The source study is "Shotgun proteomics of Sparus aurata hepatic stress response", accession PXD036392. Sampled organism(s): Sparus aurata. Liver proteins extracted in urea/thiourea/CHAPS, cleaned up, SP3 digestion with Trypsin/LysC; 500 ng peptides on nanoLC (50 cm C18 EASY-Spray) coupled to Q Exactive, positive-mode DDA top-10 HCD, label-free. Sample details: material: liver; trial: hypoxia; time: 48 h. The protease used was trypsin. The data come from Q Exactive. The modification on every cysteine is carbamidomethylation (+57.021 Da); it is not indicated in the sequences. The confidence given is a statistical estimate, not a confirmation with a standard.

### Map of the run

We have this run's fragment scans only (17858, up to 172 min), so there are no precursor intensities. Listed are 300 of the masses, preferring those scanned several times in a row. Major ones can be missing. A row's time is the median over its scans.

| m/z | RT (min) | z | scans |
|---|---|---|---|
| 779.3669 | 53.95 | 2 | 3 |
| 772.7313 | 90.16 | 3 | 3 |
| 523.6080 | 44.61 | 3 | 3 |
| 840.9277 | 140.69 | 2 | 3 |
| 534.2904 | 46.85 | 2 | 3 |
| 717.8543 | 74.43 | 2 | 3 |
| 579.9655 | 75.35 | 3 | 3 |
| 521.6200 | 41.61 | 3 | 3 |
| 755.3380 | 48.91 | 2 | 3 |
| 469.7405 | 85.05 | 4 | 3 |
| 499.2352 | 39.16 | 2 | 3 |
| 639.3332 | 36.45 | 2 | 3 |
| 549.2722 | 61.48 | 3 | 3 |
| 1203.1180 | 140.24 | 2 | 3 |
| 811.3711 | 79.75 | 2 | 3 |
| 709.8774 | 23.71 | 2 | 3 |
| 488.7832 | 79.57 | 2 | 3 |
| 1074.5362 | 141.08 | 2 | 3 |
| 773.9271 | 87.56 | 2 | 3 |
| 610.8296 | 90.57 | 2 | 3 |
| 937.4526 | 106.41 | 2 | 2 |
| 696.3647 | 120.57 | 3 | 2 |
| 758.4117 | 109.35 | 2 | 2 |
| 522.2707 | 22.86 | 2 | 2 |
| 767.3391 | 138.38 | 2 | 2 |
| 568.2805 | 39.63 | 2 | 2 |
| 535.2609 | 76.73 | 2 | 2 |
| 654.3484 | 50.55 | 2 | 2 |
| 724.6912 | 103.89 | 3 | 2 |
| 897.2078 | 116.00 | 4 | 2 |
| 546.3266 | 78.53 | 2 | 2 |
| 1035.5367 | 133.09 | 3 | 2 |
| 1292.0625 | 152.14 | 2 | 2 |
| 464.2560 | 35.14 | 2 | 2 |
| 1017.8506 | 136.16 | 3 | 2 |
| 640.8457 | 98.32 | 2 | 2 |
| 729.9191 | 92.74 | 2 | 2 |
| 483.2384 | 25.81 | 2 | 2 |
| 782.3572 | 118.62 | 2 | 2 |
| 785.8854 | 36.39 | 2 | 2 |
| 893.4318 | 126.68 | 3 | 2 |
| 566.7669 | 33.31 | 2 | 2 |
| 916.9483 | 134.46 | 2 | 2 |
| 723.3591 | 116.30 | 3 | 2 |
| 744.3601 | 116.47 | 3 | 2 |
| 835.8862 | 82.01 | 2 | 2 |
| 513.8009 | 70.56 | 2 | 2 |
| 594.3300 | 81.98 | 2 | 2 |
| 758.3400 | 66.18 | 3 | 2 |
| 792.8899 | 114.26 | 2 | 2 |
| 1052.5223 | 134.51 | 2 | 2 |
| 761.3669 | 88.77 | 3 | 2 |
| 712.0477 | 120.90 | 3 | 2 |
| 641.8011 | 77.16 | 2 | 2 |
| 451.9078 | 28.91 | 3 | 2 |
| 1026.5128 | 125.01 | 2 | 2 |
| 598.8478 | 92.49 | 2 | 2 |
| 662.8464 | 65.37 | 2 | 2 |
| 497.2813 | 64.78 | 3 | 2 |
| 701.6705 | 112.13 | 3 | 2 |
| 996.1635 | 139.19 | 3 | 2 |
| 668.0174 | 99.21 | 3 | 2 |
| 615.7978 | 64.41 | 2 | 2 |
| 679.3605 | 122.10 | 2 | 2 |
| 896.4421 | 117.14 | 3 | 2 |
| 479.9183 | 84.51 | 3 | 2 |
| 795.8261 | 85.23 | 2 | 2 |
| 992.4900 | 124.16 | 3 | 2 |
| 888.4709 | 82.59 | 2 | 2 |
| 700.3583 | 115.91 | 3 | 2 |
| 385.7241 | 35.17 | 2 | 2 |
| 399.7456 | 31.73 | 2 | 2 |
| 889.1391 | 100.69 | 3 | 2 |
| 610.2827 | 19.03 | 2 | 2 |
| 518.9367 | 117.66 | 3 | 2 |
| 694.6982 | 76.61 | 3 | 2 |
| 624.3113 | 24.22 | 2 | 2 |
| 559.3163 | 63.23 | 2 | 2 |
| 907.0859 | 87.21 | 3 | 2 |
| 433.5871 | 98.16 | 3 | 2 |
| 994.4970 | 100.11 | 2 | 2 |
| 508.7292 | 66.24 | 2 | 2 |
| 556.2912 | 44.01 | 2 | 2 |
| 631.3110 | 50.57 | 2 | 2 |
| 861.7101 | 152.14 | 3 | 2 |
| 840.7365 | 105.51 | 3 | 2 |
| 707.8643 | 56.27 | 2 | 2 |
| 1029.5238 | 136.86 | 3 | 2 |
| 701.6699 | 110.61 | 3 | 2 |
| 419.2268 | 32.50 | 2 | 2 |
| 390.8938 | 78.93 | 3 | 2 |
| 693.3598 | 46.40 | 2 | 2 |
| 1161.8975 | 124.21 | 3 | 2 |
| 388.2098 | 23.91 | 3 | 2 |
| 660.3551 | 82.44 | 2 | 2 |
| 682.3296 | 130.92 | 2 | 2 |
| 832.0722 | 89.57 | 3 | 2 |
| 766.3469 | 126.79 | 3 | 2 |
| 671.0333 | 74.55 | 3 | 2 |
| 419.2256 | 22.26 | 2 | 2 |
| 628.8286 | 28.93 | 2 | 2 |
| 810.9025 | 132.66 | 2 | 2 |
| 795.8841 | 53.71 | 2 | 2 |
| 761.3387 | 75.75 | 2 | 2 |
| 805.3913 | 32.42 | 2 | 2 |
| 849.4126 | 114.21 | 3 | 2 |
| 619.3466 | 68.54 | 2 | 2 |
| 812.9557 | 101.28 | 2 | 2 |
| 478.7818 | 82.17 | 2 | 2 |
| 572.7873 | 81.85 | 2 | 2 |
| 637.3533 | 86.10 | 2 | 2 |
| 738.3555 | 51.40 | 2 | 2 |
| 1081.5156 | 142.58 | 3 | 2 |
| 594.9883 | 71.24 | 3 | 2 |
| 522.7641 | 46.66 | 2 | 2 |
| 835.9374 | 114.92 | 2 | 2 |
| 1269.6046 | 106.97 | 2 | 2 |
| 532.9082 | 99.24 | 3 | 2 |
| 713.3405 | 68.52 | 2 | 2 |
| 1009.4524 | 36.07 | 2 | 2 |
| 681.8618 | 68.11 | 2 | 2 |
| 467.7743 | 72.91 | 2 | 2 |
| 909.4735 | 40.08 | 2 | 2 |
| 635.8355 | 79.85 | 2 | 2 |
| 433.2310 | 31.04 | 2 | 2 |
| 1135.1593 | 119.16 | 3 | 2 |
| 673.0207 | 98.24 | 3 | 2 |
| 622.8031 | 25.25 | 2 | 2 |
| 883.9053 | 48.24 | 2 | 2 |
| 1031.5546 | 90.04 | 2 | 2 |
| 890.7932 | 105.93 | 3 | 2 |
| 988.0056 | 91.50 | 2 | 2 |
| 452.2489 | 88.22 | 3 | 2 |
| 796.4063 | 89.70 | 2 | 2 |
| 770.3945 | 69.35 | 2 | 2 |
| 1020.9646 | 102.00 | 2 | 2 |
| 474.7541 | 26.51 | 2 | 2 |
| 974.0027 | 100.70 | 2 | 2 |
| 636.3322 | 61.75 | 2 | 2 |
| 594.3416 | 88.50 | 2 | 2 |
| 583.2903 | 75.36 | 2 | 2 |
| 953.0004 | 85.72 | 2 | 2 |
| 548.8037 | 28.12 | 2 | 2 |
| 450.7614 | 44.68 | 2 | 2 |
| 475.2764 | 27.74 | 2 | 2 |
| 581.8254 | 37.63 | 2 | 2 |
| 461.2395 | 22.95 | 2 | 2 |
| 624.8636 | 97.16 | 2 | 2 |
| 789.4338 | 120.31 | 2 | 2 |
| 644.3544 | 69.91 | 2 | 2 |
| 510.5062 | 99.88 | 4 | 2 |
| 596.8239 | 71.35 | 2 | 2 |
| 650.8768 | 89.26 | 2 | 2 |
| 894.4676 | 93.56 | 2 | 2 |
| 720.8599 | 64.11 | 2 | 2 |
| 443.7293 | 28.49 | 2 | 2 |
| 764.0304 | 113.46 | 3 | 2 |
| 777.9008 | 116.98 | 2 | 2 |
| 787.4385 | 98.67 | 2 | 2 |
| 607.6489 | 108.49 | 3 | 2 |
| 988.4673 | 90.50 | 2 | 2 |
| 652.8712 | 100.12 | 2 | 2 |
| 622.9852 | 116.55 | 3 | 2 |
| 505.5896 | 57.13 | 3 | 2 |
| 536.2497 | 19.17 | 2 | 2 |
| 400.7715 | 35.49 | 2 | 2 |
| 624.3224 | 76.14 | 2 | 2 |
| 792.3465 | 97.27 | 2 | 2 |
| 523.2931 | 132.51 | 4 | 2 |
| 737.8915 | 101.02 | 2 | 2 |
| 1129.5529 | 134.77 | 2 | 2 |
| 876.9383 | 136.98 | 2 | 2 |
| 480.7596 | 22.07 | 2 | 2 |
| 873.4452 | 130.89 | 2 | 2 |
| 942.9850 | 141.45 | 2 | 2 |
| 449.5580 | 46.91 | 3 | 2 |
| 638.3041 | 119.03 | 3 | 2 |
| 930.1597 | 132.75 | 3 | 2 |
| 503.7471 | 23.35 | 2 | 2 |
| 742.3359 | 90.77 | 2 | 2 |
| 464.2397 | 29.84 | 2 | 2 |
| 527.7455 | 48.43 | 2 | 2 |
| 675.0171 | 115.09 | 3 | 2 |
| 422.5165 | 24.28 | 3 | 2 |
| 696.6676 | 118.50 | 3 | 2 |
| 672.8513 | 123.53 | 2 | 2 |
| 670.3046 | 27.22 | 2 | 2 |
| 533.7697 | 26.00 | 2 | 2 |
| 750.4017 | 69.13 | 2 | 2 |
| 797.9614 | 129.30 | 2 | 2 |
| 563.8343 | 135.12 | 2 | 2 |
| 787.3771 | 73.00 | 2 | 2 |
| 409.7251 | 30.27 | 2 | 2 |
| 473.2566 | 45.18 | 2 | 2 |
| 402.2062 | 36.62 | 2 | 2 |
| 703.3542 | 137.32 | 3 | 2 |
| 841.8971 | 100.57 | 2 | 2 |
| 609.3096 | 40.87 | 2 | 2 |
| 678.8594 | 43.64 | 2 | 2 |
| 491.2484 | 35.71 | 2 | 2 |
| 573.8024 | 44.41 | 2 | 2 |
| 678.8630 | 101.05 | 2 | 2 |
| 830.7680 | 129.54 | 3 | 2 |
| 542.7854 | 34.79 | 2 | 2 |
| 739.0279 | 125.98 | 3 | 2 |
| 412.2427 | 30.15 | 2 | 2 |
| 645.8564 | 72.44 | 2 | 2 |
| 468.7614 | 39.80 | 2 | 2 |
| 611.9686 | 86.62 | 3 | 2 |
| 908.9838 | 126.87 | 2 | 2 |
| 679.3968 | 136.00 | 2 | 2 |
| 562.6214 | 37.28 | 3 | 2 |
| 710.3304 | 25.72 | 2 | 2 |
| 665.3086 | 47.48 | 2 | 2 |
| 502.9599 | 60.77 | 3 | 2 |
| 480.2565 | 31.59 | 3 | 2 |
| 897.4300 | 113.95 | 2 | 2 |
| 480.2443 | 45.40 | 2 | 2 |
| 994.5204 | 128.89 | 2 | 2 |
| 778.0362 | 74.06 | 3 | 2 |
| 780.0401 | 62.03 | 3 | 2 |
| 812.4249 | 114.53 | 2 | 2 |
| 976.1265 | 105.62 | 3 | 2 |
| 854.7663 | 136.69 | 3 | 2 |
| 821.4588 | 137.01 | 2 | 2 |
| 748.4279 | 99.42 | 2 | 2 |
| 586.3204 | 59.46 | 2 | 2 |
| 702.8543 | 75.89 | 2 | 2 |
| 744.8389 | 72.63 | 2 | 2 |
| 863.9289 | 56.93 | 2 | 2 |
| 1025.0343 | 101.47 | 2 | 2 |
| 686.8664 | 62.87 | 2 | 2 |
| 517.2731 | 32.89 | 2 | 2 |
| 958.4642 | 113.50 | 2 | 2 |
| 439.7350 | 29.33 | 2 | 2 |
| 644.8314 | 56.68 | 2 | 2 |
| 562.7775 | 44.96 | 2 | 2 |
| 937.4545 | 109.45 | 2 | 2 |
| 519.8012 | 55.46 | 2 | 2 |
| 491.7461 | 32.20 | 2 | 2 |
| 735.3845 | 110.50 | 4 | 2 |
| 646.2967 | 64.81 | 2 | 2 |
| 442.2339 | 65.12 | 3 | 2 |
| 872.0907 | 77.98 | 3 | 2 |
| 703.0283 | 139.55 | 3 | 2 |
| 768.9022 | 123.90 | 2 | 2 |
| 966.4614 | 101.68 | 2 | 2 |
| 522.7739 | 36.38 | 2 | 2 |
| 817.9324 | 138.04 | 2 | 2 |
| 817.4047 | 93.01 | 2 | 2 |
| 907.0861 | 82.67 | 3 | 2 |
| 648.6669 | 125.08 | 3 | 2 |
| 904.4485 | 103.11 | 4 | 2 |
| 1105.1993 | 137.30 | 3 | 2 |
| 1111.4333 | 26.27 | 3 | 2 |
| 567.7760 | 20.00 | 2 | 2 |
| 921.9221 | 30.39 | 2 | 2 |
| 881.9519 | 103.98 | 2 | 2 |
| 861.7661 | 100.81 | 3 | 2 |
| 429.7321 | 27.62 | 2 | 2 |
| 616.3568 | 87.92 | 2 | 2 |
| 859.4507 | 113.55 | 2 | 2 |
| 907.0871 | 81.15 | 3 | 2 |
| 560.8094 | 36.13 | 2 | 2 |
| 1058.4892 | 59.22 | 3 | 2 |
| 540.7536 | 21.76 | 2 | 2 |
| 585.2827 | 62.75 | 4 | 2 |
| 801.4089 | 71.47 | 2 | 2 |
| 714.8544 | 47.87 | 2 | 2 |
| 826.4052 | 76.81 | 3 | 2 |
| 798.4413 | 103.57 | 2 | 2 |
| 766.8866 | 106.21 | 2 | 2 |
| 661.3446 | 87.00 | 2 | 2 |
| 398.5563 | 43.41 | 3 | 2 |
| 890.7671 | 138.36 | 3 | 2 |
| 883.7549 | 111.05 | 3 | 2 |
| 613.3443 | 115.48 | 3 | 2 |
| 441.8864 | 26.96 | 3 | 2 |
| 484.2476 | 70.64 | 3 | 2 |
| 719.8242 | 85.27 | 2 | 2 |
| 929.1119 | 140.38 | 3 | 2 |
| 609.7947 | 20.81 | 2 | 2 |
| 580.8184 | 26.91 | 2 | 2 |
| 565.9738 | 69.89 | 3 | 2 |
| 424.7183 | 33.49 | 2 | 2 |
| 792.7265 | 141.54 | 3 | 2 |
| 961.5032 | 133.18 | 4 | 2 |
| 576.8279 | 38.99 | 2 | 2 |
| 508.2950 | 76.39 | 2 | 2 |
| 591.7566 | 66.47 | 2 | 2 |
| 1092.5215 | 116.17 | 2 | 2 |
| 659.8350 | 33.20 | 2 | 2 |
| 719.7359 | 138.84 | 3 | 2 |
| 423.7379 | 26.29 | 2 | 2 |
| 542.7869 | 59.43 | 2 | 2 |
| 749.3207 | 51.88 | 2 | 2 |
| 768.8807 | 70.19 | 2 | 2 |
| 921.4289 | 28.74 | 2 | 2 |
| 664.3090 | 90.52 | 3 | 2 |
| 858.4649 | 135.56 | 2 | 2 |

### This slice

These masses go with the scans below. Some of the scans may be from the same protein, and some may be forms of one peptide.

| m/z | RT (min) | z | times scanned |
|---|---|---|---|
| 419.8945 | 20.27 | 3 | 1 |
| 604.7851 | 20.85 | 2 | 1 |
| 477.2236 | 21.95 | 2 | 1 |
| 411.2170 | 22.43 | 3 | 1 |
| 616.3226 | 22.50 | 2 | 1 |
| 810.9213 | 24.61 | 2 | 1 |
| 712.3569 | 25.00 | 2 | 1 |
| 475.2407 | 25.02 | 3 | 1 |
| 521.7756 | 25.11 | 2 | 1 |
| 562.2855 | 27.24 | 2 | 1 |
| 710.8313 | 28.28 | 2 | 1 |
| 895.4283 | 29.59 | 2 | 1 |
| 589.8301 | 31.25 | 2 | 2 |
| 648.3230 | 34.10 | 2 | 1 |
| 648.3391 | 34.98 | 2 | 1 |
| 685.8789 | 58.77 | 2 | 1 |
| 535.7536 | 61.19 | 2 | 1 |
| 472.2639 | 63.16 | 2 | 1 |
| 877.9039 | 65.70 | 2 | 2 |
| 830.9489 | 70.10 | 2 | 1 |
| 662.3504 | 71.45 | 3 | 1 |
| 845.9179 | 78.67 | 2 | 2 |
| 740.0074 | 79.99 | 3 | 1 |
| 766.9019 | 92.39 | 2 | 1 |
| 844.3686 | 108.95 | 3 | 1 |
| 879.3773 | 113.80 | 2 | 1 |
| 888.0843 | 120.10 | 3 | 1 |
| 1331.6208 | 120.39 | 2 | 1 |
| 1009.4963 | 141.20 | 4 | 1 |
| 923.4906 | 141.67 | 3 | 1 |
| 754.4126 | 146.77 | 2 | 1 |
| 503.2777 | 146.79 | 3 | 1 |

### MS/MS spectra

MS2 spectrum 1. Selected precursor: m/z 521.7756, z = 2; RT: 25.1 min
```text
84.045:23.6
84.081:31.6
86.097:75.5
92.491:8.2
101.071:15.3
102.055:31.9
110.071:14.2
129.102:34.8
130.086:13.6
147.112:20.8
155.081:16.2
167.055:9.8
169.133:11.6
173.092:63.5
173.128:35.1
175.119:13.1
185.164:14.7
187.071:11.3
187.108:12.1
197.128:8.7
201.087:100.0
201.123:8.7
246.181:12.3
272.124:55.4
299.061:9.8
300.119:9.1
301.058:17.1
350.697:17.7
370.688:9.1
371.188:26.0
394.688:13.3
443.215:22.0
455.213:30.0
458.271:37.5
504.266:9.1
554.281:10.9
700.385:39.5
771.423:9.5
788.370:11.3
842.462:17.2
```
Peptide: AEAAPVEEVK (99%)
Labelled peaks: {"147.112": "y1 +K", "246.181": "y2 +V", "504.266": "y4 +EE", "700.385": "y6 +PV", "350.697": "y6^2", "771.423": "y7 +A", "842.462": "y8 +A", "201.087": "b2 +AE", "272.124": "b3 +A", "129.102": "y1-H2O", "130.086": "y1-NH3", "173.092": "a2", "455.213": "int PVEE", "554.281": "int PVEEV", "84.045": "imm(E-H2O)", "84.081": "imm(K-NH3)", "102.055": "imm(E)"}

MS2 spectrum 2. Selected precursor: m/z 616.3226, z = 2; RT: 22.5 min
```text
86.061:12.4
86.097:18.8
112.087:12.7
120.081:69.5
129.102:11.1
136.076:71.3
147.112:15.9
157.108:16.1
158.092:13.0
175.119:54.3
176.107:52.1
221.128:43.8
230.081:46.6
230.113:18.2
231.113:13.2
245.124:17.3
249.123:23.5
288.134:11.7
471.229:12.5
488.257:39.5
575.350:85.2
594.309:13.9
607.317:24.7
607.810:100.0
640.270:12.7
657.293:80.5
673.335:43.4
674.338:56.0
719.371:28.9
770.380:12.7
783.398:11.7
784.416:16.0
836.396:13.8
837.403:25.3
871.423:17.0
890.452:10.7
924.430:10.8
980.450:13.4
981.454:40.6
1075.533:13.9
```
Peptide: RGGAEADLTVSR (99%)
Labelled peaks: {"175.119": "y1 +R", "575.350": "y5", "890.452": "y8 +EAD", "1075.533": "y11 +GGA", "471.229": "b5", "657.293": "b7 +AD", "770.380": "b8 +L", "871.423": "b9 +T", "157.108": "y1-H2O", "158.092": "y1-NH3", "245.124": "y2-NH3", "640.270": "b7-NH3", "607.317": "precursor-H2O^2", "607.810": "precursor-NH3^2", "86.097": "imm(L/I)", "112.087": "imm(R-NH3)"}
Apparently also in the isolation window: FTGSYGQGGAQR (2+), giving b2 249.123, y5 488.257, y7 673.335, y8 836.396, y10 980.450

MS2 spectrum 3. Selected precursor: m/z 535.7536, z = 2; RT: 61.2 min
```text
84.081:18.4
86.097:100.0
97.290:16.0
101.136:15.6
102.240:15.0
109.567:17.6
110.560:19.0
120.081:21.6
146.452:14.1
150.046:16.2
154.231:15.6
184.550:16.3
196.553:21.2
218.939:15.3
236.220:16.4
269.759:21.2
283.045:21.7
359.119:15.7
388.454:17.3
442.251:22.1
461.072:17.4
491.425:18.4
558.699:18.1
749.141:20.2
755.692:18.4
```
Peptide: ENDTVTYTK (60%); alternatively anything else (40%)
Labelled peaks: {"359.119": "b3 +END", "84.081": "imm(K-NH3)"}

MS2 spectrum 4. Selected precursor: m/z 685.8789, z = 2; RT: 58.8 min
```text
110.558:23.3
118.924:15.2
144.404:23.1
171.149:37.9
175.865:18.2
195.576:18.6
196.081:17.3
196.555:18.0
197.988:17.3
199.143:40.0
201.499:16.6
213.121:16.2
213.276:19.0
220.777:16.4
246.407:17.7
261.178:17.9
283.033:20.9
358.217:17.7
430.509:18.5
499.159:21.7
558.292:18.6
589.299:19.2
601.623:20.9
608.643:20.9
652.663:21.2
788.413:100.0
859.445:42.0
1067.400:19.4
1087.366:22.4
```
Peptide: VVVDVAPPSVSSSK (60%); alternatively anything else (40%)
Labelled peaks: {"788.413": "y8", "859.445": "y9 +A", "199.143": "b2 +VV", "171.149": "a2"}

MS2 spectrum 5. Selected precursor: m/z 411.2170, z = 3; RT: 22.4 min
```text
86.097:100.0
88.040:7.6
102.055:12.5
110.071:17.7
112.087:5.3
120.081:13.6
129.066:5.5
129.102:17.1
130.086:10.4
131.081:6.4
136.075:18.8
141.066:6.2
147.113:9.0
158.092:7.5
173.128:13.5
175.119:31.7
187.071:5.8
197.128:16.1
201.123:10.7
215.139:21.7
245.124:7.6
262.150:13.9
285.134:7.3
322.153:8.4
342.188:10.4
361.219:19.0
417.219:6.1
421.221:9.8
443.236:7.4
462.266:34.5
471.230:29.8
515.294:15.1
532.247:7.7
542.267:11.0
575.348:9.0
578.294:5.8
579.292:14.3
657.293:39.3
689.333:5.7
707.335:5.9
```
The same neutral mass as scan 2, at another charge and at about the same time. Shared peaks include scan 2's b5, b7, y1 and y5.
Peptide: RGGAEADLTVSR (99%)
Labelled peaks: {"175.119": "y1 +R", "262.150": "y2 +S", "361.219": "y3 +V", "462.266": "y4 +T", "575.348": "y5 +L", "342.188": "b4", "471.230": "b5 +E", "542.267": "b6 +A", "657.293": "b7 +D", "158.092": "y1-NH3", "245.124": "y2-NH3", "443.236": "a5", "129.066": "int GA", "173.128": "int TV-CO", "187.071": "int AD", "197.128": "int LT-H2O", "201.123": "int TV", "215.139": "int LT", "86.097": "imm(L/I)", "88.040": "imm(D)", "102.055": "imm(E)", "112.087": "imm(R-NH3)"}

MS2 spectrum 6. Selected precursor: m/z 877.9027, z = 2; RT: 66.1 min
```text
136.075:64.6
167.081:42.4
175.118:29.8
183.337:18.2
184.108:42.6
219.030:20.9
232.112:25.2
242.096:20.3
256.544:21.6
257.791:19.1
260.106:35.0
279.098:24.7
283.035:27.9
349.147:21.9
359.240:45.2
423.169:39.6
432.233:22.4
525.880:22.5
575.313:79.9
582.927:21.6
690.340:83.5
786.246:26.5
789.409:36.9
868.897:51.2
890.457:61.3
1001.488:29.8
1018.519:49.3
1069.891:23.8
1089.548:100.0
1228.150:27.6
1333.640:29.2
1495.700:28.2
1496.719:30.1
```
Peptide: QMYDQAQTVDTDALR (99%)
Labelled peaks: {"175.118": "y1 +R", "359.240": "y3 +AL", "575.313": "y5 +TD", "690.340": "y6 +D", "789.409": "y7 +V", "890.457": "y8 +T", "1018.519": "y9 +Q", "1089.548": "y10 +A", "1495.700": "y13 +YDQ", "260.106": "b2 +QM", "423.169": "b3 +Y", "1001.488": "y9-NH3", "242.096": "b2-H2O", "232.112": "a2", "868.897": "precursor-H2O^2", "279.098": "int YD", "136.075": "imm(Y)"}

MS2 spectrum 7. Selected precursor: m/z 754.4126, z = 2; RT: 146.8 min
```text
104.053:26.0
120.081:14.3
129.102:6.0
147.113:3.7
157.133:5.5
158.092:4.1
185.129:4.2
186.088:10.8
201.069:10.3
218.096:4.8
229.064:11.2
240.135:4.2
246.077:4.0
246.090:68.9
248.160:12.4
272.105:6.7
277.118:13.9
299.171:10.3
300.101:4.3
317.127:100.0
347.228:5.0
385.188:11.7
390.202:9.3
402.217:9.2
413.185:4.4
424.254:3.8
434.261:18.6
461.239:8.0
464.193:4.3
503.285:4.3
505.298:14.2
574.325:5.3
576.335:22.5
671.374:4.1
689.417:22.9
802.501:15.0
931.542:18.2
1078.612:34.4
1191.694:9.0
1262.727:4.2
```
Peptide: MNAIFEIIAASVTK (99%)
Labelled peaks: {"147.113": "y1 +K", "248.160": "y2 +T", "347.228": "y3 +V", "434.261": "y4 +S", "505.298": "y5 +A", "576.335": "y6 +A", "689.417": "y7 +I", "802.501": "y8 +I", "931.542": "y9 +E", "1078.612": "y10 +F", "1191.694": "y11 +I", "1262.727": "y12 +A", "246.090": "b2 +MN", "317.127": "b3 +A", "129.102": "y1-H2O", "229.064": "b2-NH3", "300.101": "b3-NH3", "413.185": "b4-NH3", "218.096": "a2", "157.133": "int AI-CO", "158.092": "int NA-CO", "185.129": "int AI", "186.088": "int NA", "277.118": "int FE", "299.171": "int NAI", "390.202": "int IFE", "461.239": "int AIFE", "503.285": "int IFEI", "104.053": "imm(M)", "120.081": "imm(F)"}

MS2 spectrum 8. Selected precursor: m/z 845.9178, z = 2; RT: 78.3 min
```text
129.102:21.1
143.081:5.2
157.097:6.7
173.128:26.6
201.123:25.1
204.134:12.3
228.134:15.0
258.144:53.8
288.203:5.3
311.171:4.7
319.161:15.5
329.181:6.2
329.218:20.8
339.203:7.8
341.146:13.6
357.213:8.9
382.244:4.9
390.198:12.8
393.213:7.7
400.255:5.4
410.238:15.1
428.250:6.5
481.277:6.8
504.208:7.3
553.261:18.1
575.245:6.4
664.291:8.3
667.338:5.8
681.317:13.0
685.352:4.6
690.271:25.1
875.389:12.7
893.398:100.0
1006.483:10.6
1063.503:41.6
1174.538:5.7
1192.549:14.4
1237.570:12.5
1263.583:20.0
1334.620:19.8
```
Peptide: SLGVAAEGLPDQYADGK (99%)
Labelled peaks: {"204.134": "y2 +GK", "319.161": "y3 +D", "390.198": "y4 +A", "553.261": "y5 +Y", "681.317": "y6 +Q", "893.398": "y8 +PD", "1006.483": "y9 +L", "1063.503": "y10 +G", "1192.549": "y11 +E", "1263.583": "y12 +A", "1334.620": "y13 +A", "201.123": "b2 +SL", "258.144": "b3 +G", "357.213": "b4 +V", "428.250": "b5 +A", "685.352": "b8 +AEG", "129.102": "y1-H2O", "664.291": "y6-NH3", "875.389": "y8-H2O", "1174.538": "y11-H2O", "339.203": "b4-H2O", "410.238": "b5-H2O", "481.277": "b6-H2O", "667.338": "b8-H2O", "173.128": "a2", "329.218": "a4", "400.255": "a5", "143.081": "int AA", "157.097": "int GV", "228.134": "int GVA", "341.146": "int PDQ", "504.208": "int PDQY", "575.245": "int PDQYA", "690.271": "int PDQYAD"}

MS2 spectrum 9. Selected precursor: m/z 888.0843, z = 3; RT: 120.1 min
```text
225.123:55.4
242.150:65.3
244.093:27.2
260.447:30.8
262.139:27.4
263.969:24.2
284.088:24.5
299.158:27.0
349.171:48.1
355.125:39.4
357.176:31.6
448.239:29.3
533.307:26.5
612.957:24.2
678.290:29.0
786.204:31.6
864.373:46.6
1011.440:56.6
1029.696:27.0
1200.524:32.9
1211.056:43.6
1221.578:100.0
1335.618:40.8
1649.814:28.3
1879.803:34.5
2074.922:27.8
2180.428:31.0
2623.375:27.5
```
Peptide: LQGDALSVGGYEHNPIFWDDVSDK (90%)
Labelled peaks: {"262.139": "y2 +DK", "349.171": "y3 +S", "448.239": "y4 +V", "678.290": "y6 +DD", "864.373": "y7 +W", "1011.440": "y8 +F", "1221.578": "y10 +PI", "1335.618": "y11 +N", "1211.056": "y22^2", "242.150": "b2 +LQ", "225.123": "b2-NH3", "244.093": "int GDA", "357.176": "int GDAL"}

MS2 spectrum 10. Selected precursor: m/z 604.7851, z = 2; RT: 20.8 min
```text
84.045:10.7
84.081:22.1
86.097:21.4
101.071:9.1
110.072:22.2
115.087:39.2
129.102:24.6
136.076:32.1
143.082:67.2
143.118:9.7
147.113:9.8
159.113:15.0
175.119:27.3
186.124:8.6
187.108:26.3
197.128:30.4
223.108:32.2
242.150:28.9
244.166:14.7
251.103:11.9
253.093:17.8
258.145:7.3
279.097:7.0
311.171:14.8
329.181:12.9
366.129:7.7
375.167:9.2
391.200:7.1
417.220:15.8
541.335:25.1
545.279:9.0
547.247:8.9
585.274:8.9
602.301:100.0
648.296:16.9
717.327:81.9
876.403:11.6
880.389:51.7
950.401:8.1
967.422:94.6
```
Peptide: AAVSYDGQNQR (99%)
Labelled peaks: {"175.119": "y1 +R", "417.220": "y3 +NQ", "545.279": "y4 +Q", "602.301": "y5 +G", "717.327": "y6 +D", "880.389": "y7 +Y", "967.422": "y8 +S", "143.082": "b2 +AA", "242.150": "b3 +V", "329.181": "b4 +S", "585.274": "y5-NH3", "950.401": "y8-NH3", "311.171": "b4-H2O", "115.087": "a2", "159.113": "int VS-CO", "187.108": "int VS", "223.108": "int SY-CO", "251.103": "int SY", "258.145": "int AVS", "279.097": "int YD", "366.129": "int SYD", "84.045": "imm(Q-NH3)", "101.071": "imm(Q)", "136.076": "imm(Y)"}

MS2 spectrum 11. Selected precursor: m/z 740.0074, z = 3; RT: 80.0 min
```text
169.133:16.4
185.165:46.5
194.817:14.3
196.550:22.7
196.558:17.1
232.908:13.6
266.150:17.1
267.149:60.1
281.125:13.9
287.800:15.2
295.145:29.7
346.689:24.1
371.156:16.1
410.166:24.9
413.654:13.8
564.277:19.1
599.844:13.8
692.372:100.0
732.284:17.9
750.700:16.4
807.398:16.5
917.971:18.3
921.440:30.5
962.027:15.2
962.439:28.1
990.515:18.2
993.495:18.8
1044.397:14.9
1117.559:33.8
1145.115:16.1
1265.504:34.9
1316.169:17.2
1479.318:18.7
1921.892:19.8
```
Peptide: FFGPGSEYDTPVNN(+0.98)PYREK (90%)
Labelled peaks: {"692.372": "y5", "346.689": "y5^2", "807.398": "y6 +N(+0.98)", "921.440": "y7 +N", "1117.559": "y9 +PV", "962.439": "y17^2", "295.145": "b2 +FF", "267.149": "a2", "371.156": "int PGSE"}

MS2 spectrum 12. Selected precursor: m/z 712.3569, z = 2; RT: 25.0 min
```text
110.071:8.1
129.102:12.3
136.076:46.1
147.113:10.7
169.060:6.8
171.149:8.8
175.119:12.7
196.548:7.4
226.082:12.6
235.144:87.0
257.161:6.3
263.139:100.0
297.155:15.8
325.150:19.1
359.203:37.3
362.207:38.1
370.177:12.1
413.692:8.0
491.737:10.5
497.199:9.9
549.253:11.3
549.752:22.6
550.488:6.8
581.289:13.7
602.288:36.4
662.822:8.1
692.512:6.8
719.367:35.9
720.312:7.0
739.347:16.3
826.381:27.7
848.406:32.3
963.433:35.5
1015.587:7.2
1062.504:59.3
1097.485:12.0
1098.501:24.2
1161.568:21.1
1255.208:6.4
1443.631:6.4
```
Peptide: VYVVDEGTEREK (99%)
Labelled peaks: {"147.113": "y1 +K", "719.367": "y6", "848.406": "y7 +E", "963.433": "y8 +D", "1062.504": "y9 +V", "1161.568": "y10 +V", "581.289": "y10^2", "662.822": "y11^2 +Y", "263.139": "b2 +VY", "362.207": "b3 +V", "129.102": "y1-H2O", "235.144": "a2", "136.076": "imm(Y)"}

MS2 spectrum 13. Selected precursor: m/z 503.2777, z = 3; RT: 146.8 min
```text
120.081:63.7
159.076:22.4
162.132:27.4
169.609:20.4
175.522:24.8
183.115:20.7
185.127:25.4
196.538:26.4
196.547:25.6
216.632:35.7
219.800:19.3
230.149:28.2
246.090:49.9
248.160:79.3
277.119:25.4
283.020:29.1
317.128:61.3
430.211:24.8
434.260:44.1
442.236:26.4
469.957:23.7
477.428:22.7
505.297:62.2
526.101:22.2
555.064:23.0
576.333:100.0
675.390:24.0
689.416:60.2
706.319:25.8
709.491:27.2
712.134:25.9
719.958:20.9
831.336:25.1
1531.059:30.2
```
The same neutral mass as scan 7, at another charge and at about the same time. The peaks in common include that scan's b2, b3, y2, y4, y5, y6 and y7.
Peptide: MNAIFEIIAASVTK (99%)
Labelled peaks: {"248.160": "y2 +TK", "434.260": "y4 +SV", "505.297": "y5 +A", "576.333": "y6 +A", "689.416": "y7 +I", "246.090": "b2 +MN", "317.128": "b3 +A", "430.211": "b4 +I", "706.319": "b6 +FE", "230.149": "y2-H2O", "159.076": "int AS", "185.127": "int AI", "277.119": "int FE", "120.081": "imm(F)"}

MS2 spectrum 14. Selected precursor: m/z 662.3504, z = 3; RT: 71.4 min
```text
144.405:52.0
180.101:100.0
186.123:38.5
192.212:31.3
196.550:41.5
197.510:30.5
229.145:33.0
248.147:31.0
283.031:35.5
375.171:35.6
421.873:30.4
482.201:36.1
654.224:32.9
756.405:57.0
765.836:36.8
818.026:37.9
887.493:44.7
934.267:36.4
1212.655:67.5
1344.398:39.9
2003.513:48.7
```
Peptide: IM(+15.99)NVIGEPIDERGPISTK (60%); alternatively anything else (40%)
Labelled peaks: {"887.493": "y8", "1212.655": "y11 +PID", "756.405": "y14^2 +IGE", "375.171": "b3 +IM(+15.99)N"}

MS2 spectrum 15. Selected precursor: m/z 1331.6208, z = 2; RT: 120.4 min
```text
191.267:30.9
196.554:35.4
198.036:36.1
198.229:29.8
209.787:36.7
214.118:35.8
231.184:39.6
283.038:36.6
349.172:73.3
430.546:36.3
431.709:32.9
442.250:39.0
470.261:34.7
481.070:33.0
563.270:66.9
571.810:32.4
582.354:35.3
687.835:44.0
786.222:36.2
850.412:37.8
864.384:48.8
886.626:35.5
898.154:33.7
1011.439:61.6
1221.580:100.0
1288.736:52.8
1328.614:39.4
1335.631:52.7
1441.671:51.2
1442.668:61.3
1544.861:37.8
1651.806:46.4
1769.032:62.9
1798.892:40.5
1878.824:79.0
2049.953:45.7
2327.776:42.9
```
Same neutral mass as scan 9, at another charge and at about the same time. Shared peaks include scan 9's y3, y7, y8, y10 and y11.
Peptide: LQGDALSVGGYEHNPIFWDDVSDK (90%)
Labelled peaks: {"349.172": "y3 +SDK", "563.270": "y5 +DV", "864.384": "y7 +WD", "1011.439": "y8 +F", "1221.580": "y10 +PI", "1335.631": "y11 +N", "1878.824": "y16", "1441.671": "b14", "1651.806": "b16 +PI", "1798.892": "b17 +F", "214.118": "int VGG", "1442.668": "b14 isotope"}

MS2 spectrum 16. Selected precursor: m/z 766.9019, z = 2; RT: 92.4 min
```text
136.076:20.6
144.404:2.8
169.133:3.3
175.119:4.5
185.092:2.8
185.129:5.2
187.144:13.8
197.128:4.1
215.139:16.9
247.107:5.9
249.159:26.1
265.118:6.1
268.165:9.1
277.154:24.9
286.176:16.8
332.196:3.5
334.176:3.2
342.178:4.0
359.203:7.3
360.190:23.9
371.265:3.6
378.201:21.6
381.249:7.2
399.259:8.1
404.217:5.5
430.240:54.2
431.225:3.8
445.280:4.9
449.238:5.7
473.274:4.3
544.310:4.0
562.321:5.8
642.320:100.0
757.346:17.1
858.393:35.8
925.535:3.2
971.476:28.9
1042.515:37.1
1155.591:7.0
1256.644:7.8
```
Peptide: LYTLALTDPDAPSR (99%)
Labelled peaks: {"175.119": "y1 +R", "359.203": "y3 +PS", "430.240": "y4 +A", "642.320": "y6 +PD", "757.346": "y7 +D", "858.393": "y8 +T", "971.476": "y9 +L", "1042.515": "y10 +A", "1155.591": "y11 +L", "1256.644": "y12 +T", "277.154": "b2 +LY", "378.201": "b3 +T", "562.321": "b5 +LA", "342.178": "y3-NH3", "360.190": "b3-H2O", "473.274": "b4-H2O", "544.310": "b5-H2O", "249.159": "a2", "185.092": "int PS", "185.129": "int LA", "187.144": "int TL-CO", "197.128": "int TL-H2O", "215.139": "int TL", "247.107": "int YT-H2O", "265.118": "int YT", "268.165": "int TLA-H2O", "286.176": "int TLA", "399.259": "int TLAL", "449.238": "int YTLA", "136.076": "imm(Y)"}

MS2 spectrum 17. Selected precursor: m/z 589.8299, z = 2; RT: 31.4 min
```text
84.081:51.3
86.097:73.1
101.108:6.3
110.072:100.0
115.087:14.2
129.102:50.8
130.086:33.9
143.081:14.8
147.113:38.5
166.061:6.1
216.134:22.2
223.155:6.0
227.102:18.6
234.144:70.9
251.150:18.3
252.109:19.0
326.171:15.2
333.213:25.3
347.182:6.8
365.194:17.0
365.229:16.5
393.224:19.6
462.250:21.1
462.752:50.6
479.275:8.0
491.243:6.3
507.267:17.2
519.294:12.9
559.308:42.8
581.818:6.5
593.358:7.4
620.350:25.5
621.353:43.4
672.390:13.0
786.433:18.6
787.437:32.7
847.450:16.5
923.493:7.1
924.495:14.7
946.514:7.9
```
Peptide: AALHNLPEVSK (99%)
Labelled peaks: {"147.113": "y1 +K", "234.144": "y2 +S", "333.213": "y3 +V", "559.308": "y5 +PE", "672.390": "y6 +L", "786.433": "y7 +N", "923.493": "y8 +H", "143.081": "b2 +AA", "393.224": "b4 +LH", "507.267": "b5 +N", "620.350": "b6 +L", "129.102": "y1-H2O", "130.086": "y1-NH3", "216.134": "y2-H2O", "115.087": "a2", "365.229": "a4", "479.275": "a5", "223.155": "int LH-CO", "227.102": "int PE", "251.150": "int LH", "252.109": "int HN", "326.171": "int PEV", "365.194": "int LHN", "84.081": "imm(K-NH3)", "86.097": "imm(L/I)", "101.108": "imm(K)", "110.072": "imm(H)"}

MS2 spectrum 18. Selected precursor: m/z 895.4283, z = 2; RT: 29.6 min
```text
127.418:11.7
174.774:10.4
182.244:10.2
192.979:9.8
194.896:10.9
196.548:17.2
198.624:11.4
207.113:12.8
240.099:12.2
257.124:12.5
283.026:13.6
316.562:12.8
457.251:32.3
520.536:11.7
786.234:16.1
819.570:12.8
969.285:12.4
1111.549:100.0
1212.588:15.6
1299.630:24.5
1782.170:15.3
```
Peptide: SFQQSTPAASQEAPGQR (90%)
Labelled peaks: {"457.251": "y4", "1111.549": "y11", "1212.588": "y12 +T", "1299.630": "y13 +S", "207.113": "a2", "257.124": "int QQ"}

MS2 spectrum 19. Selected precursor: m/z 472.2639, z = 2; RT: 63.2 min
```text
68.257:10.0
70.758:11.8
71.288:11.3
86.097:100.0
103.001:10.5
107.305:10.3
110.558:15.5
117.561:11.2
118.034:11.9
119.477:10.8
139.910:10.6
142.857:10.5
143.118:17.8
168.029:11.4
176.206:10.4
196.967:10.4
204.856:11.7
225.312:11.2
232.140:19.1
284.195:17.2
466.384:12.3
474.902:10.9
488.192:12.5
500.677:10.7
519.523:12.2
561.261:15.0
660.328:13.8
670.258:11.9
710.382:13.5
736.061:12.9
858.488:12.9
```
Peptide: GLIVDVDGR (90%)
Labelled peaks: {"232.140": "y2 +GR", "561.261": "y5 +DVD", "660.328": "y6 +V", "284.195": "b3 +GLI", "143.118": "a2", "86.097": "imm(L/I)"}

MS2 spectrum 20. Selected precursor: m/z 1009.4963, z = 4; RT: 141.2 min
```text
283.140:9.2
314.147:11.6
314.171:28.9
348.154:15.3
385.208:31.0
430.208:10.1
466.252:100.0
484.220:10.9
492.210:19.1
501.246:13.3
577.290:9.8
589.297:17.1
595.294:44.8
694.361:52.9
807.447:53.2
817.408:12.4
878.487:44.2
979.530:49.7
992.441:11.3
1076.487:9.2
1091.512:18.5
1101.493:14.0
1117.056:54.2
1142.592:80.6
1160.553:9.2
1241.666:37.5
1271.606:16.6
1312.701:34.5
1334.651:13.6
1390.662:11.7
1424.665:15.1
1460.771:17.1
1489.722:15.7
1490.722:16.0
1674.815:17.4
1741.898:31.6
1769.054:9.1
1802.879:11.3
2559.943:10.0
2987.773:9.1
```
Peptide: ALEAFGLDSDKWGVNAQPYSGSPANFAVYTAIVEPHGR (90%)
Labelled peaks: {"466.252": "y4", "595.294": "y5 +E", "694.361": "y6 +V", "807.447": "y7 +I", "878.487": "y8 +A", "979.530": "y9 +T", "1142.592": "y10 +Y", "1241.666": "y11 +V", "1312.701": "y12 +A", "1741.898": "y16", "1117.056": "y21^2", "314.171": "b3 +ALE", "385.208": "b4 +A", "589.297": "b6 +FG", "817.408": "b8 +LD", "1390.662": "b13", "1489.722": "b14 +V", "1674.815": "b16 +NA", "1802.879": "b17 +Q", "577.290": "y5-H2O", "283.140": "int PAN", "314.147": "int NAQ", "348.154": "int EAF", "430.208": "int DKW", "492.210": "int PYSGS", "501.246": "int PANFA", "1490.722": "b14 isotope"}

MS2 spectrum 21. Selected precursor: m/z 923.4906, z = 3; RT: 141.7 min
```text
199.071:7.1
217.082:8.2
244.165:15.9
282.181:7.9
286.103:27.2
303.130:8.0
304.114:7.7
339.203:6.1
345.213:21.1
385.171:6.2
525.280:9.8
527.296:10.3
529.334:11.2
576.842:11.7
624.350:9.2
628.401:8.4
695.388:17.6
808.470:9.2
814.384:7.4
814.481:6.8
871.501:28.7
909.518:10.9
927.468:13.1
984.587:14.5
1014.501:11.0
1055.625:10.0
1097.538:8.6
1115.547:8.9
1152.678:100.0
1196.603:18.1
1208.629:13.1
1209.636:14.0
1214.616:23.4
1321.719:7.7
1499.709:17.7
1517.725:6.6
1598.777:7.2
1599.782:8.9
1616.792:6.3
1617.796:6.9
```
Peptide: SSQLFNHLSTVSESVPALGWVAITPK (99%)
Labelled peaks: {"244.165": "y2 +PK", "345.213": "y3 +T", "529.334": "y5 +AI", "628.401": "y6 +V", "814.481": "y7 +W", "871.501": "y8 +G", "984.587": "y9 +L", "1055.625": "y10 +A", "1152.678": "y11 +P", "576.842": "y11^2", "303.130": "b3 +SSQ", "814.384": "b7", "927.468": "b8 +L", "1014.501": "b9 +S", "1115.547": "b10 +T", "1214.616": "b11 +V", "1517.725": "b14 +SES", "1616.792": "b15 +V", "286.103": "b3-NH3", "1097.538": "b10-H2O", "1196.603": "b11-H2O", "1499.709": "b14-H2O", "1598.777": "b15-H2O", "199.071": "int SE-H2O", "217.082": "int SE", "282.181": "int PAL", "304.114": "int SES", "339.203": "int PALG", "525.280": "int PALGW", "624.350": "int PALGWV", "1599.782": "b15-H2O isotope", "1617.796": "b15 isotope"}

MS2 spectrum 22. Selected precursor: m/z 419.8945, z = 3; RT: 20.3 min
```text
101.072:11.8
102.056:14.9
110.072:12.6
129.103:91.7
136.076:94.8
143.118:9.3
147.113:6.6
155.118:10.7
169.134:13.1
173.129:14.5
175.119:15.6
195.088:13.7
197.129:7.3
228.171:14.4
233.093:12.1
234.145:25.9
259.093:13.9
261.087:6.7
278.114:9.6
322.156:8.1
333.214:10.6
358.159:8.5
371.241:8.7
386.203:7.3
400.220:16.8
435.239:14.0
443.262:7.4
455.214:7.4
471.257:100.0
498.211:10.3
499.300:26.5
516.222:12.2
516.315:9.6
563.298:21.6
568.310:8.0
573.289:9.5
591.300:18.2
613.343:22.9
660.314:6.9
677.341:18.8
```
Peptide: KAEAAPVEEVKS (99%)
Labelled peaks: {"234.145": "y2 +KS", "333.214": "y3 +V", "591.300": "y5 +EE", "400.220": "b4", "471.257": "b5 +A", "568.310": "b6 +P", "573.289": "y5-H2O", "443.262": "a5", "358.159": "int VEE", "455.214": "int PVEE", "102.056": "imm(E)"}

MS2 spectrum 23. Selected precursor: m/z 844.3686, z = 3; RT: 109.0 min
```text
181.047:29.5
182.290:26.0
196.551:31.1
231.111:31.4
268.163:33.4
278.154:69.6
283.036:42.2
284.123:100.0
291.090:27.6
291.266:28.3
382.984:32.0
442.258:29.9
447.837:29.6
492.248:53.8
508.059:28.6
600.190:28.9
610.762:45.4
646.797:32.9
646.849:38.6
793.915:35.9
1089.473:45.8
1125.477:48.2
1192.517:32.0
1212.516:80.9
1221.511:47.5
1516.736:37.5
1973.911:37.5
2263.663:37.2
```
Peptide: PADYNGRWEMVSNENFEDVMK (90%)
Labelled peaks: {"278.154": "y2 +MK", "492.248": "y4 +DV", "1125.477": "y9", "1212.516": "y10 +S", "284.123": "b3 +PAD", "1089.473": "b9", "610.762": "b10^2 +M"}

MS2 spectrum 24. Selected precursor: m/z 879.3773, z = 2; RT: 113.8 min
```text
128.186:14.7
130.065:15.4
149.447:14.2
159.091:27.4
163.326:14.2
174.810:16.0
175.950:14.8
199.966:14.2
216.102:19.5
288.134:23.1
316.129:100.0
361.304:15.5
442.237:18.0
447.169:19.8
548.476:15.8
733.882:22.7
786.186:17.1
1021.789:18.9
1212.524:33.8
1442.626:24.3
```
Peptide: WEMVSNENFEDVMK (60%); alternatively anything else (40%)
Labelled peaks: {"1212.524": "y10", "1442.626": "y12 +MV", "316.129": "b2 +WE", "447.169": "b3 +M", "288.134": "a2", "159.091": "imm(W)"}

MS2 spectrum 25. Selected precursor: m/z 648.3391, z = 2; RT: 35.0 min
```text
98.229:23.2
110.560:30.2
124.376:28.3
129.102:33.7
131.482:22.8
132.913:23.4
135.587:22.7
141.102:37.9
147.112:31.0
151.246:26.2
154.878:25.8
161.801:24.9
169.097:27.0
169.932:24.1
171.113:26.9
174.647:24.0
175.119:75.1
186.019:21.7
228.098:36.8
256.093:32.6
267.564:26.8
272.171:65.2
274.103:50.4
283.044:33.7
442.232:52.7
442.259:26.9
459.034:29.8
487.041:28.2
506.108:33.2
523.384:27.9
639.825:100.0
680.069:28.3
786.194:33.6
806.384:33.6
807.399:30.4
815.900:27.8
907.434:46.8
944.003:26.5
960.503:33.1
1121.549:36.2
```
Peptide: no reliable match

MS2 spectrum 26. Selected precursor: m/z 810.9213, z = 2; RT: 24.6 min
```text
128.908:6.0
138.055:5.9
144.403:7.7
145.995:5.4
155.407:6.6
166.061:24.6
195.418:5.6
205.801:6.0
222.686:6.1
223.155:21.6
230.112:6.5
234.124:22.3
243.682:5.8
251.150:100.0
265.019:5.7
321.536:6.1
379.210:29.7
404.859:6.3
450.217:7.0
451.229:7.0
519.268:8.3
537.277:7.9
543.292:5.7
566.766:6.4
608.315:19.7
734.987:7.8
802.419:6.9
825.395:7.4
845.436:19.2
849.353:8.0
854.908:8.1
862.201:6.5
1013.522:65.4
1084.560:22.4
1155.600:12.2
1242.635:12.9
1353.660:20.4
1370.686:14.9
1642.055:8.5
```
Peptide: LHQSAAPAPNALSTDK (90%)
Labelled peaks: {"450.217": "y4", "845.436": "y8", "1013.522": "y10 +PA", "1084.560": "y11 +A", "1155.600": "y12 +A", "1242.635": "y13 +S", "1370.686": "y14 +Q", "251.150": "b2 +LH", "379.210": "b3 +Q", "537.277": "b5 +SA", "608.315": "b6 +A", "1353.660": "y14-NH3", "519.268": "b5-H2O", "223.155": "a2", "230.112": "int SAA", "451.229": "int PAPNA"}

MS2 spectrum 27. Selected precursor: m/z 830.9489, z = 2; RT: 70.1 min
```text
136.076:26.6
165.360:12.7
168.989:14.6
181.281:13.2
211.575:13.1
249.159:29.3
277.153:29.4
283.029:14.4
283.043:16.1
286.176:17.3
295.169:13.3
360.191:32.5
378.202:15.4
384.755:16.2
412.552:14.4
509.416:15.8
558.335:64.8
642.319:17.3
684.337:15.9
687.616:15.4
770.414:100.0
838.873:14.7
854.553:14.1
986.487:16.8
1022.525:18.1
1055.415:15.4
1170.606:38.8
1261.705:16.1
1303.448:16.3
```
Compared with scan 16, this peptide measures about 128.09 Da heavier. Recurring here: that scan's b2 and b3. Shifted by that mass: scan 16's y4 to 558.335 (y5 here), y6 to 770.414 (y7 here), y8 to 986.487 (y9 here), y10 to 1170.606 (y11 here).
Peptide: LYTLALTDPDAPSRK (90%)
Labelled peaks: {"558.335": "y5", "770.414": "y7 +PD", "986.487": "y9 +TD", "1170.606": "y11 +AL", "277.153": "b2 +LY", "378.202": "b3 +T", "360.191": "b3-H2O", "249.159": "a2", "286.176": "int TLA", "136.076": "imm(Y)"}

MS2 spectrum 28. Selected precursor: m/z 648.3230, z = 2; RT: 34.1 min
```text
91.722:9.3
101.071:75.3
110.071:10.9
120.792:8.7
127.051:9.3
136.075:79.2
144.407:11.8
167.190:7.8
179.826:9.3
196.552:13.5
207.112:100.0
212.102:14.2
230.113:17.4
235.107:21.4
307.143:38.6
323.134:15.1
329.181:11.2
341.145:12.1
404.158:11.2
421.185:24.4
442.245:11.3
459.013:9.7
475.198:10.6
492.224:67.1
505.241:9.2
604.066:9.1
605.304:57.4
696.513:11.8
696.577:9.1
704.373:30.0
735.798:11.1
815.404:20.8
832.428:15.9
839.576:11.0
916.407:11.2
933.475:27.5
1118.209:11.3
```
Peptide: AYQTQVLANCK (99%)
Labelled peaks: {"307.143": "y2 +CK", "421.185": "y3 +N", "492.224": "y4 +A", "605.304": "y5 +L", "704.373": "y6 +V", "832.428": "y7 +Q", "933.475": "y8 +T", "235.107": "b2 +AY", "404.158": "y3-NH3", "475.198": "y4-NH3", "815.404": "y7-NH3", "207.112": "a2", "212.102": "int QT-H2O", "230.113": "int QT", "329.181": "int TQV", "101.071": "imm(Q)", "136.075": "imm(Y)"}

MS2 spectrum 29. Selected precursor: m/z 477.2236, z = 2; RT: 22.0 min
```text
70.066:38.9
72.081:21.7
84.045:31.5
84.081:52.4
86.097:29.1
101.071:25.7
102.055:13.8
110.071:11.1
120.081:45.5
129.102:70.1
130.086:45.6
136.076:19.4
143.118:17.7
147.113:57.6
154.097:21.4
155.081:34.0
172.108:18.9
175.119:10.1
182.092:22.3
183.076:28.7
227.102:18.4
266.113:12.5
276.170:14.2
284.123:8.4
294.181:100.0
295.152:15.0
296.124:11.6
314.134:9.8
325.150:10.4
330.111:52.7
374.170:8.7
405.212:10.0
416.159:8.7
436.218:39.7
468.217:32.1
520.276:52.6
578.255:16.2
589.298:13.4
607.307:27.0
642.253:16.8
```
Peptide: QAM(+15.99)SPEFK (99%)
Labelled peaks: {"147.113": "y1 +K", "294.181": "y2 +F", "520.276": "y4 +PE", "607.307": "y5 +S", "129.102": "y1-H2O", "130.086": "y1-NH3", "276.170": "y2-H2O", "405.212": "y3-H2O", "589.298": "y5-H2O", "295.152": "y5-H2O^2", "182.092": "b2-H2O", "183.076": "b2-NH3", "330.111": "b3-NH3", "416.159": "b4-H2O", "642.253": "b6-H2O", "101.071": "a1", "172.108": "a2", "468.217": "precursor-H2O^2", "227.102": "int PE", "296.124": "int SPE-H2O", "314.134": "int SPE", "374.170": "int PEF", "70.066": "imm(P)", "84.045": "imm(E-H2O)", "84.081": "imm(K-NH3)", "102.055": "imm(E)", "120.081": "imm(F)"}

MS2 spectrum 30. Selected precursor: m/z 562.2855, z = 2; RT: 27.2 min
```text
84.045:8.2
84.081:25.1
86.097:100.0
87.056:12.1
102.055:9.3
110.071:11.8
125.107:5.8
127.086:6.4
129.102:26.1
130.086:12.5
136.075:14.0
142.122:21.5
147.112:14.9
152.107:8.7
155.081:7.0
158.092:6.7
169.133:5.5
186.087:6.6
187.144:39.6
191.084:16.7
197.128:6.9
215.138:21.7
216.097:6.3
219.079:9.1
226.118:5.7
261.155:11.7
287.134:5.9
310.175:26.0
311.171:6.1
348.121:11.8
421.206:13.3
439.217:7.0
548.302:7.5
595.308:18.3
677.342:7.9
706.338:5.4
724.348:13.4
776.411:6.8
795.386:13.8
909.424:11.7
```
Peptide: LTNAEGVEYK (99%)
Labelled peaks: {"147.112": "y1 +K", "310.175": "y2 +Y", "439.217": "y3 +E", "595.308": "y5 +GV", "724.348": "y6 +E", "795.386": "y7 +A", "909.424": "y8 +N", "215.138": "b2 +LT", "129.102": "y1-H2O", "130.086": "y1-NH3", "421.206": "y3-H2O", "706.338": "y6-H2O", "197.128": "b2-H2O", "311.171": "b3-H2O", "187.144": "a2", "158.092": "int NA-CO", "186.087": "int NA", "216.097": "int TN", "287.134": "int TNA", "84.045": "imm(E-H2O)", "84.081": "imm(K-NH3)", "86.097": "imm(L/I)", "87.056": "imm(N)", "102.055": "imm(E)", "136.075": "imm(Y)"}

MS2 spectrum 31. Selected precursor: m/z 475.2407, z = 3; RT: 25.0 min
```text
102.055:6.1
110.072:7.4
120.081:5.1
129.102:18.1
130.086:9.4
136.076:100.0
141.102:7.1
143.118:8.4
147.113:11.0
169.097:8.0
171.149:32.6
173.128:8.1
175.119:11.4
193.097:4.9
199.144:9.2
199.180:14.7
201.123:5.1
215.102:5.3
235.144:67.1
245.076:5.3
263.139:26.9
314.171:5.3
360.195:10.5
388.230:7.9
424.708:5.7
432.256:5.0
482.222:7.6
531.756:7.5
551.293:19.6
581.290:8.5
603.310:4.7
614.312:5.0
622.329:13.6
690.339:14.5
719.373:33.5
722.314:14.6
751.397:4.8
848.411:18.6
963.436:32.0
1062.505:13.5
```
The same neutral mass as scan 12, in a different charge state and at about the same time. The peaks in common include that scan's b2, y1, y6, y7, y8, y9 and y10^2.
Peptide: VYVVDEGTEREK (99%)
Labelled peaks: {"147.113": "y1 +K", "432.256": "y3 +RE", "719.373": "y6 +GTE", "848.411": "y7 +E", "424.708": "y7^2", "963.436": "y8 +D", "482.222": "y8^2", "1062.505": "y9 +V", "531.756": "y9^2", "581.290": "y10^2 +V", "263.139": "b2 +VY", "129.102": "y1-H2O", "130.086": "y1-NH3", "235.144": "a2", "171.149": "int VV-CO", "199.144": "int VV", "215.102": "int VD", "245.076": "int DE", "314.171": "int VVD", "102.055": "imm(E)", "136.076": "imm(Y)"}

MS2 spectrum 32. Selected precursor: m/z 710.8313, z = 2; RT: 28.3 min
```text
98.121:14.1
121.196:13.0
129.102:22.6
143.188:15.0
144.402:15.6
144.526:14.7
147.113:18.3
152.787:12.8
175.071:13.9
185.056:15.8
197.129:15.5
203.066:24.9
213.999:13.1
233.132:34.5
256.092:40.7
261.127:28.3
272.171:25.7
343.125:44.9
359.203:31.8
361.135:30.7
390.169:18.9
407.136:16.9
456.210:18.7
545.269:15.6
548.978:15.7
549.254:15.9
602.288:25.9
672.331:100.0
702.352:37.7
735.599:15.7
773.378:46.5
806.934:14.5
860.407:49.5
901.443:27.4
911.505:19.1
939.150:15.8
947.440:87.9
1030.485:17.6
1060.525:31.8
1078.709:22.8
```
Peptide: DSASLSSTPSESPR (99%)
Labelled peaks: {"272.171": "y2 +PR", "359.203": "y3 +S", "672.331": "y6 +PSE", "773.378": "y7 +T", "860.407": "y8 +S", "947.440": "y9 +S", "1060.525": "y10 +L", "203.066": "b2 +DS", "361.135": "b4 +AS", "185.056": "b2-H2O", "256.092": "b3-H2O", "343.125": "b4-H2O", "456.210": "b5-H2O", "175.071": "a2"}

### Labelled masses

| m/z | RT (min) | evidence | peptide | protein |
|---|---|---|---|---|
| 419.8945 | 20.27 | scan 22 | KAEAAPVEEVKS | OCIAD2 |
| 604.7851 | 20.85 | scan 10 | AAVSYDGQNQR | EPDR1 |
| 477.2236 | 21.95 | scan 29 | QAM(+15.99)SPEFK | SHMT1 |
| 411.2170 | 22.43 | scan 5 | RGGAEADLTVSR | SARDH |
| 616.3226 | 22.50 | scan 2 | RGGAEADLTVSR | SARDH |
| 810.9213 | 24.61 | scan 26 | LHQSAAPAPNALSTDK | flna |
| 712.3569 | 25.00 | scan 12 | VYVVDEGTEREK | GSN |
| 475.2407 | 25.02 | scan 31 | VYVVDEGTEREK | GSN |
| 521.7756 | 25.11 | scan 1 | AEAAPVEEVK | OCIAD2 |
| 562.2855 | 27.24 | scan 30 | LTNAEGVEYK | SRP72 |
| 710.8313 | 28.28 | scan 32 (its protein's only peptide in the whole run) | DSASLSSTPSESPR | GPHN (rests on one peptide) |
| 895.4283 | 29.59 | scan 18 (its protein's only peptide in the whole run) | SFQQSTPAASQEAPGQR | TSC2 (rests on one peptide) |
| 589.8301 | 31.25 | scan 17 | AALHNLPEVSK | GNMT |
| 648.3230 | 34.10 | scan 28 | AYQTQVLANCK | SHMT1 |
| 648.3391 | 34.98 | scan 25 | not assigned | - |
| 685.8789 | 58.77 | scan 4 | VVVDVAPPSVSSSK (uncertain) | PTGR3, if the peptide is right |
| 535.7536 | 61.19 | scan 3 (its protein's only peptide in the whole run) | ENDTVTYTK (uncertain) | ggt1b, if the peptide is right (rests on one peptide) |
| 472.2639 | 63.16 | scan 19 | GLIVDVDGR | tgm2l |
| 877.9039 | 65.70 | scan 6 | QMYDQAQTVDTDALR | apoa1 |
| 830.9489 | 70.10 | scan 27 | LYTLALTDPDAPSRK | pebp1 |
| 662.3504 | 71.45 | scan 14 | IM(+15.99)NVIGEPIDERGPISTK (uncertain) | ATP5F1B, if the peptide is right |
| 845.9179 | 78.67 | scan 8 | SLGVAAEGLPDQYADGK | GNMT |
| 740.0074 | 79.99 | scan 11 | FFGPGSEYDTPVNN(+0.98)PYREK | selenoj |
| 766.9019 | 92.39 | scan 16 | LYTLALTDPDAPSR | pebp1 |
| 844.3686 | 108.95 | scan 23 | PADYNGRWEMVSNENFEDVMK | RBP2 |
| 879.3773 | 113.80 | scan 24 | WEMVSNENFEDVMK (uncertain) | RBP2, if the peptide is right |
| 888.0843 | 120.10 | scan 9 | LQGDALSVGGYEHNPIFWDDVSDK | SARDH |
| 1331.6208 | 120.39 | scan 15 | LQGDALSVGGYEHNPIFWDDVSDK | SARDH |
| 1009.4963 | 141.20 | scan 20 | ALEAFGLDSDKWGVNAQPYSGSPANFAVYTAIVEPHGR | SHMT1 |
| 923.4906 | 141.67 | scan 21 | SSQLFNHLSTVSESVPALGWVAITPK | CAP1 |
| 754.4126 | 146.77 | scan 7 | MNAIFEIIAASVTK | apoa1 |
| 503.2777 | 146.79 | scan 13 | MNAIFEIIAASVTK | apoa1 |

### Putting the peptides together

- Scans 1 and 22: 2 peptides of OCIA domain containing 2 (OCIAD2, A0A671YB54). These scans cover residues 162-173 of its 173 residues.
- Scans 2, 5, 9 and 15: 2 peptides of Sarcosine dehydrogenase, mitochondrial (SARDH, A0A671X3W7). These scans cover residues 323-346 and 616-627 of its 921 residues.
- Scans 6, 7 and 13: 2 peptides of Apolipoprotein A-I (apoa1, O42175). These scans cover residues 218-232 and 246-259 of its 260 residues.
- Scans 8 and 17: 2 peptides of Glycine N-methyltransferase (GNMT, A0A671WPK4). These scans cover residues 11-27 and 230-240 of its 295 residues.
- Scans 16 and 27: 2 peptides of Phosphatidylethanolamine binding protein 1 (pebp1, A0A671XG20). These scans cover residues 63-77 of its 187 residues.
- Scans 20, 28 and 29: 3 peptides of Serine hydroxymethyltransferase (SHMT1, A0A671WIA5). These scans cover residues 102-139 and 319-337 of its 485 residues.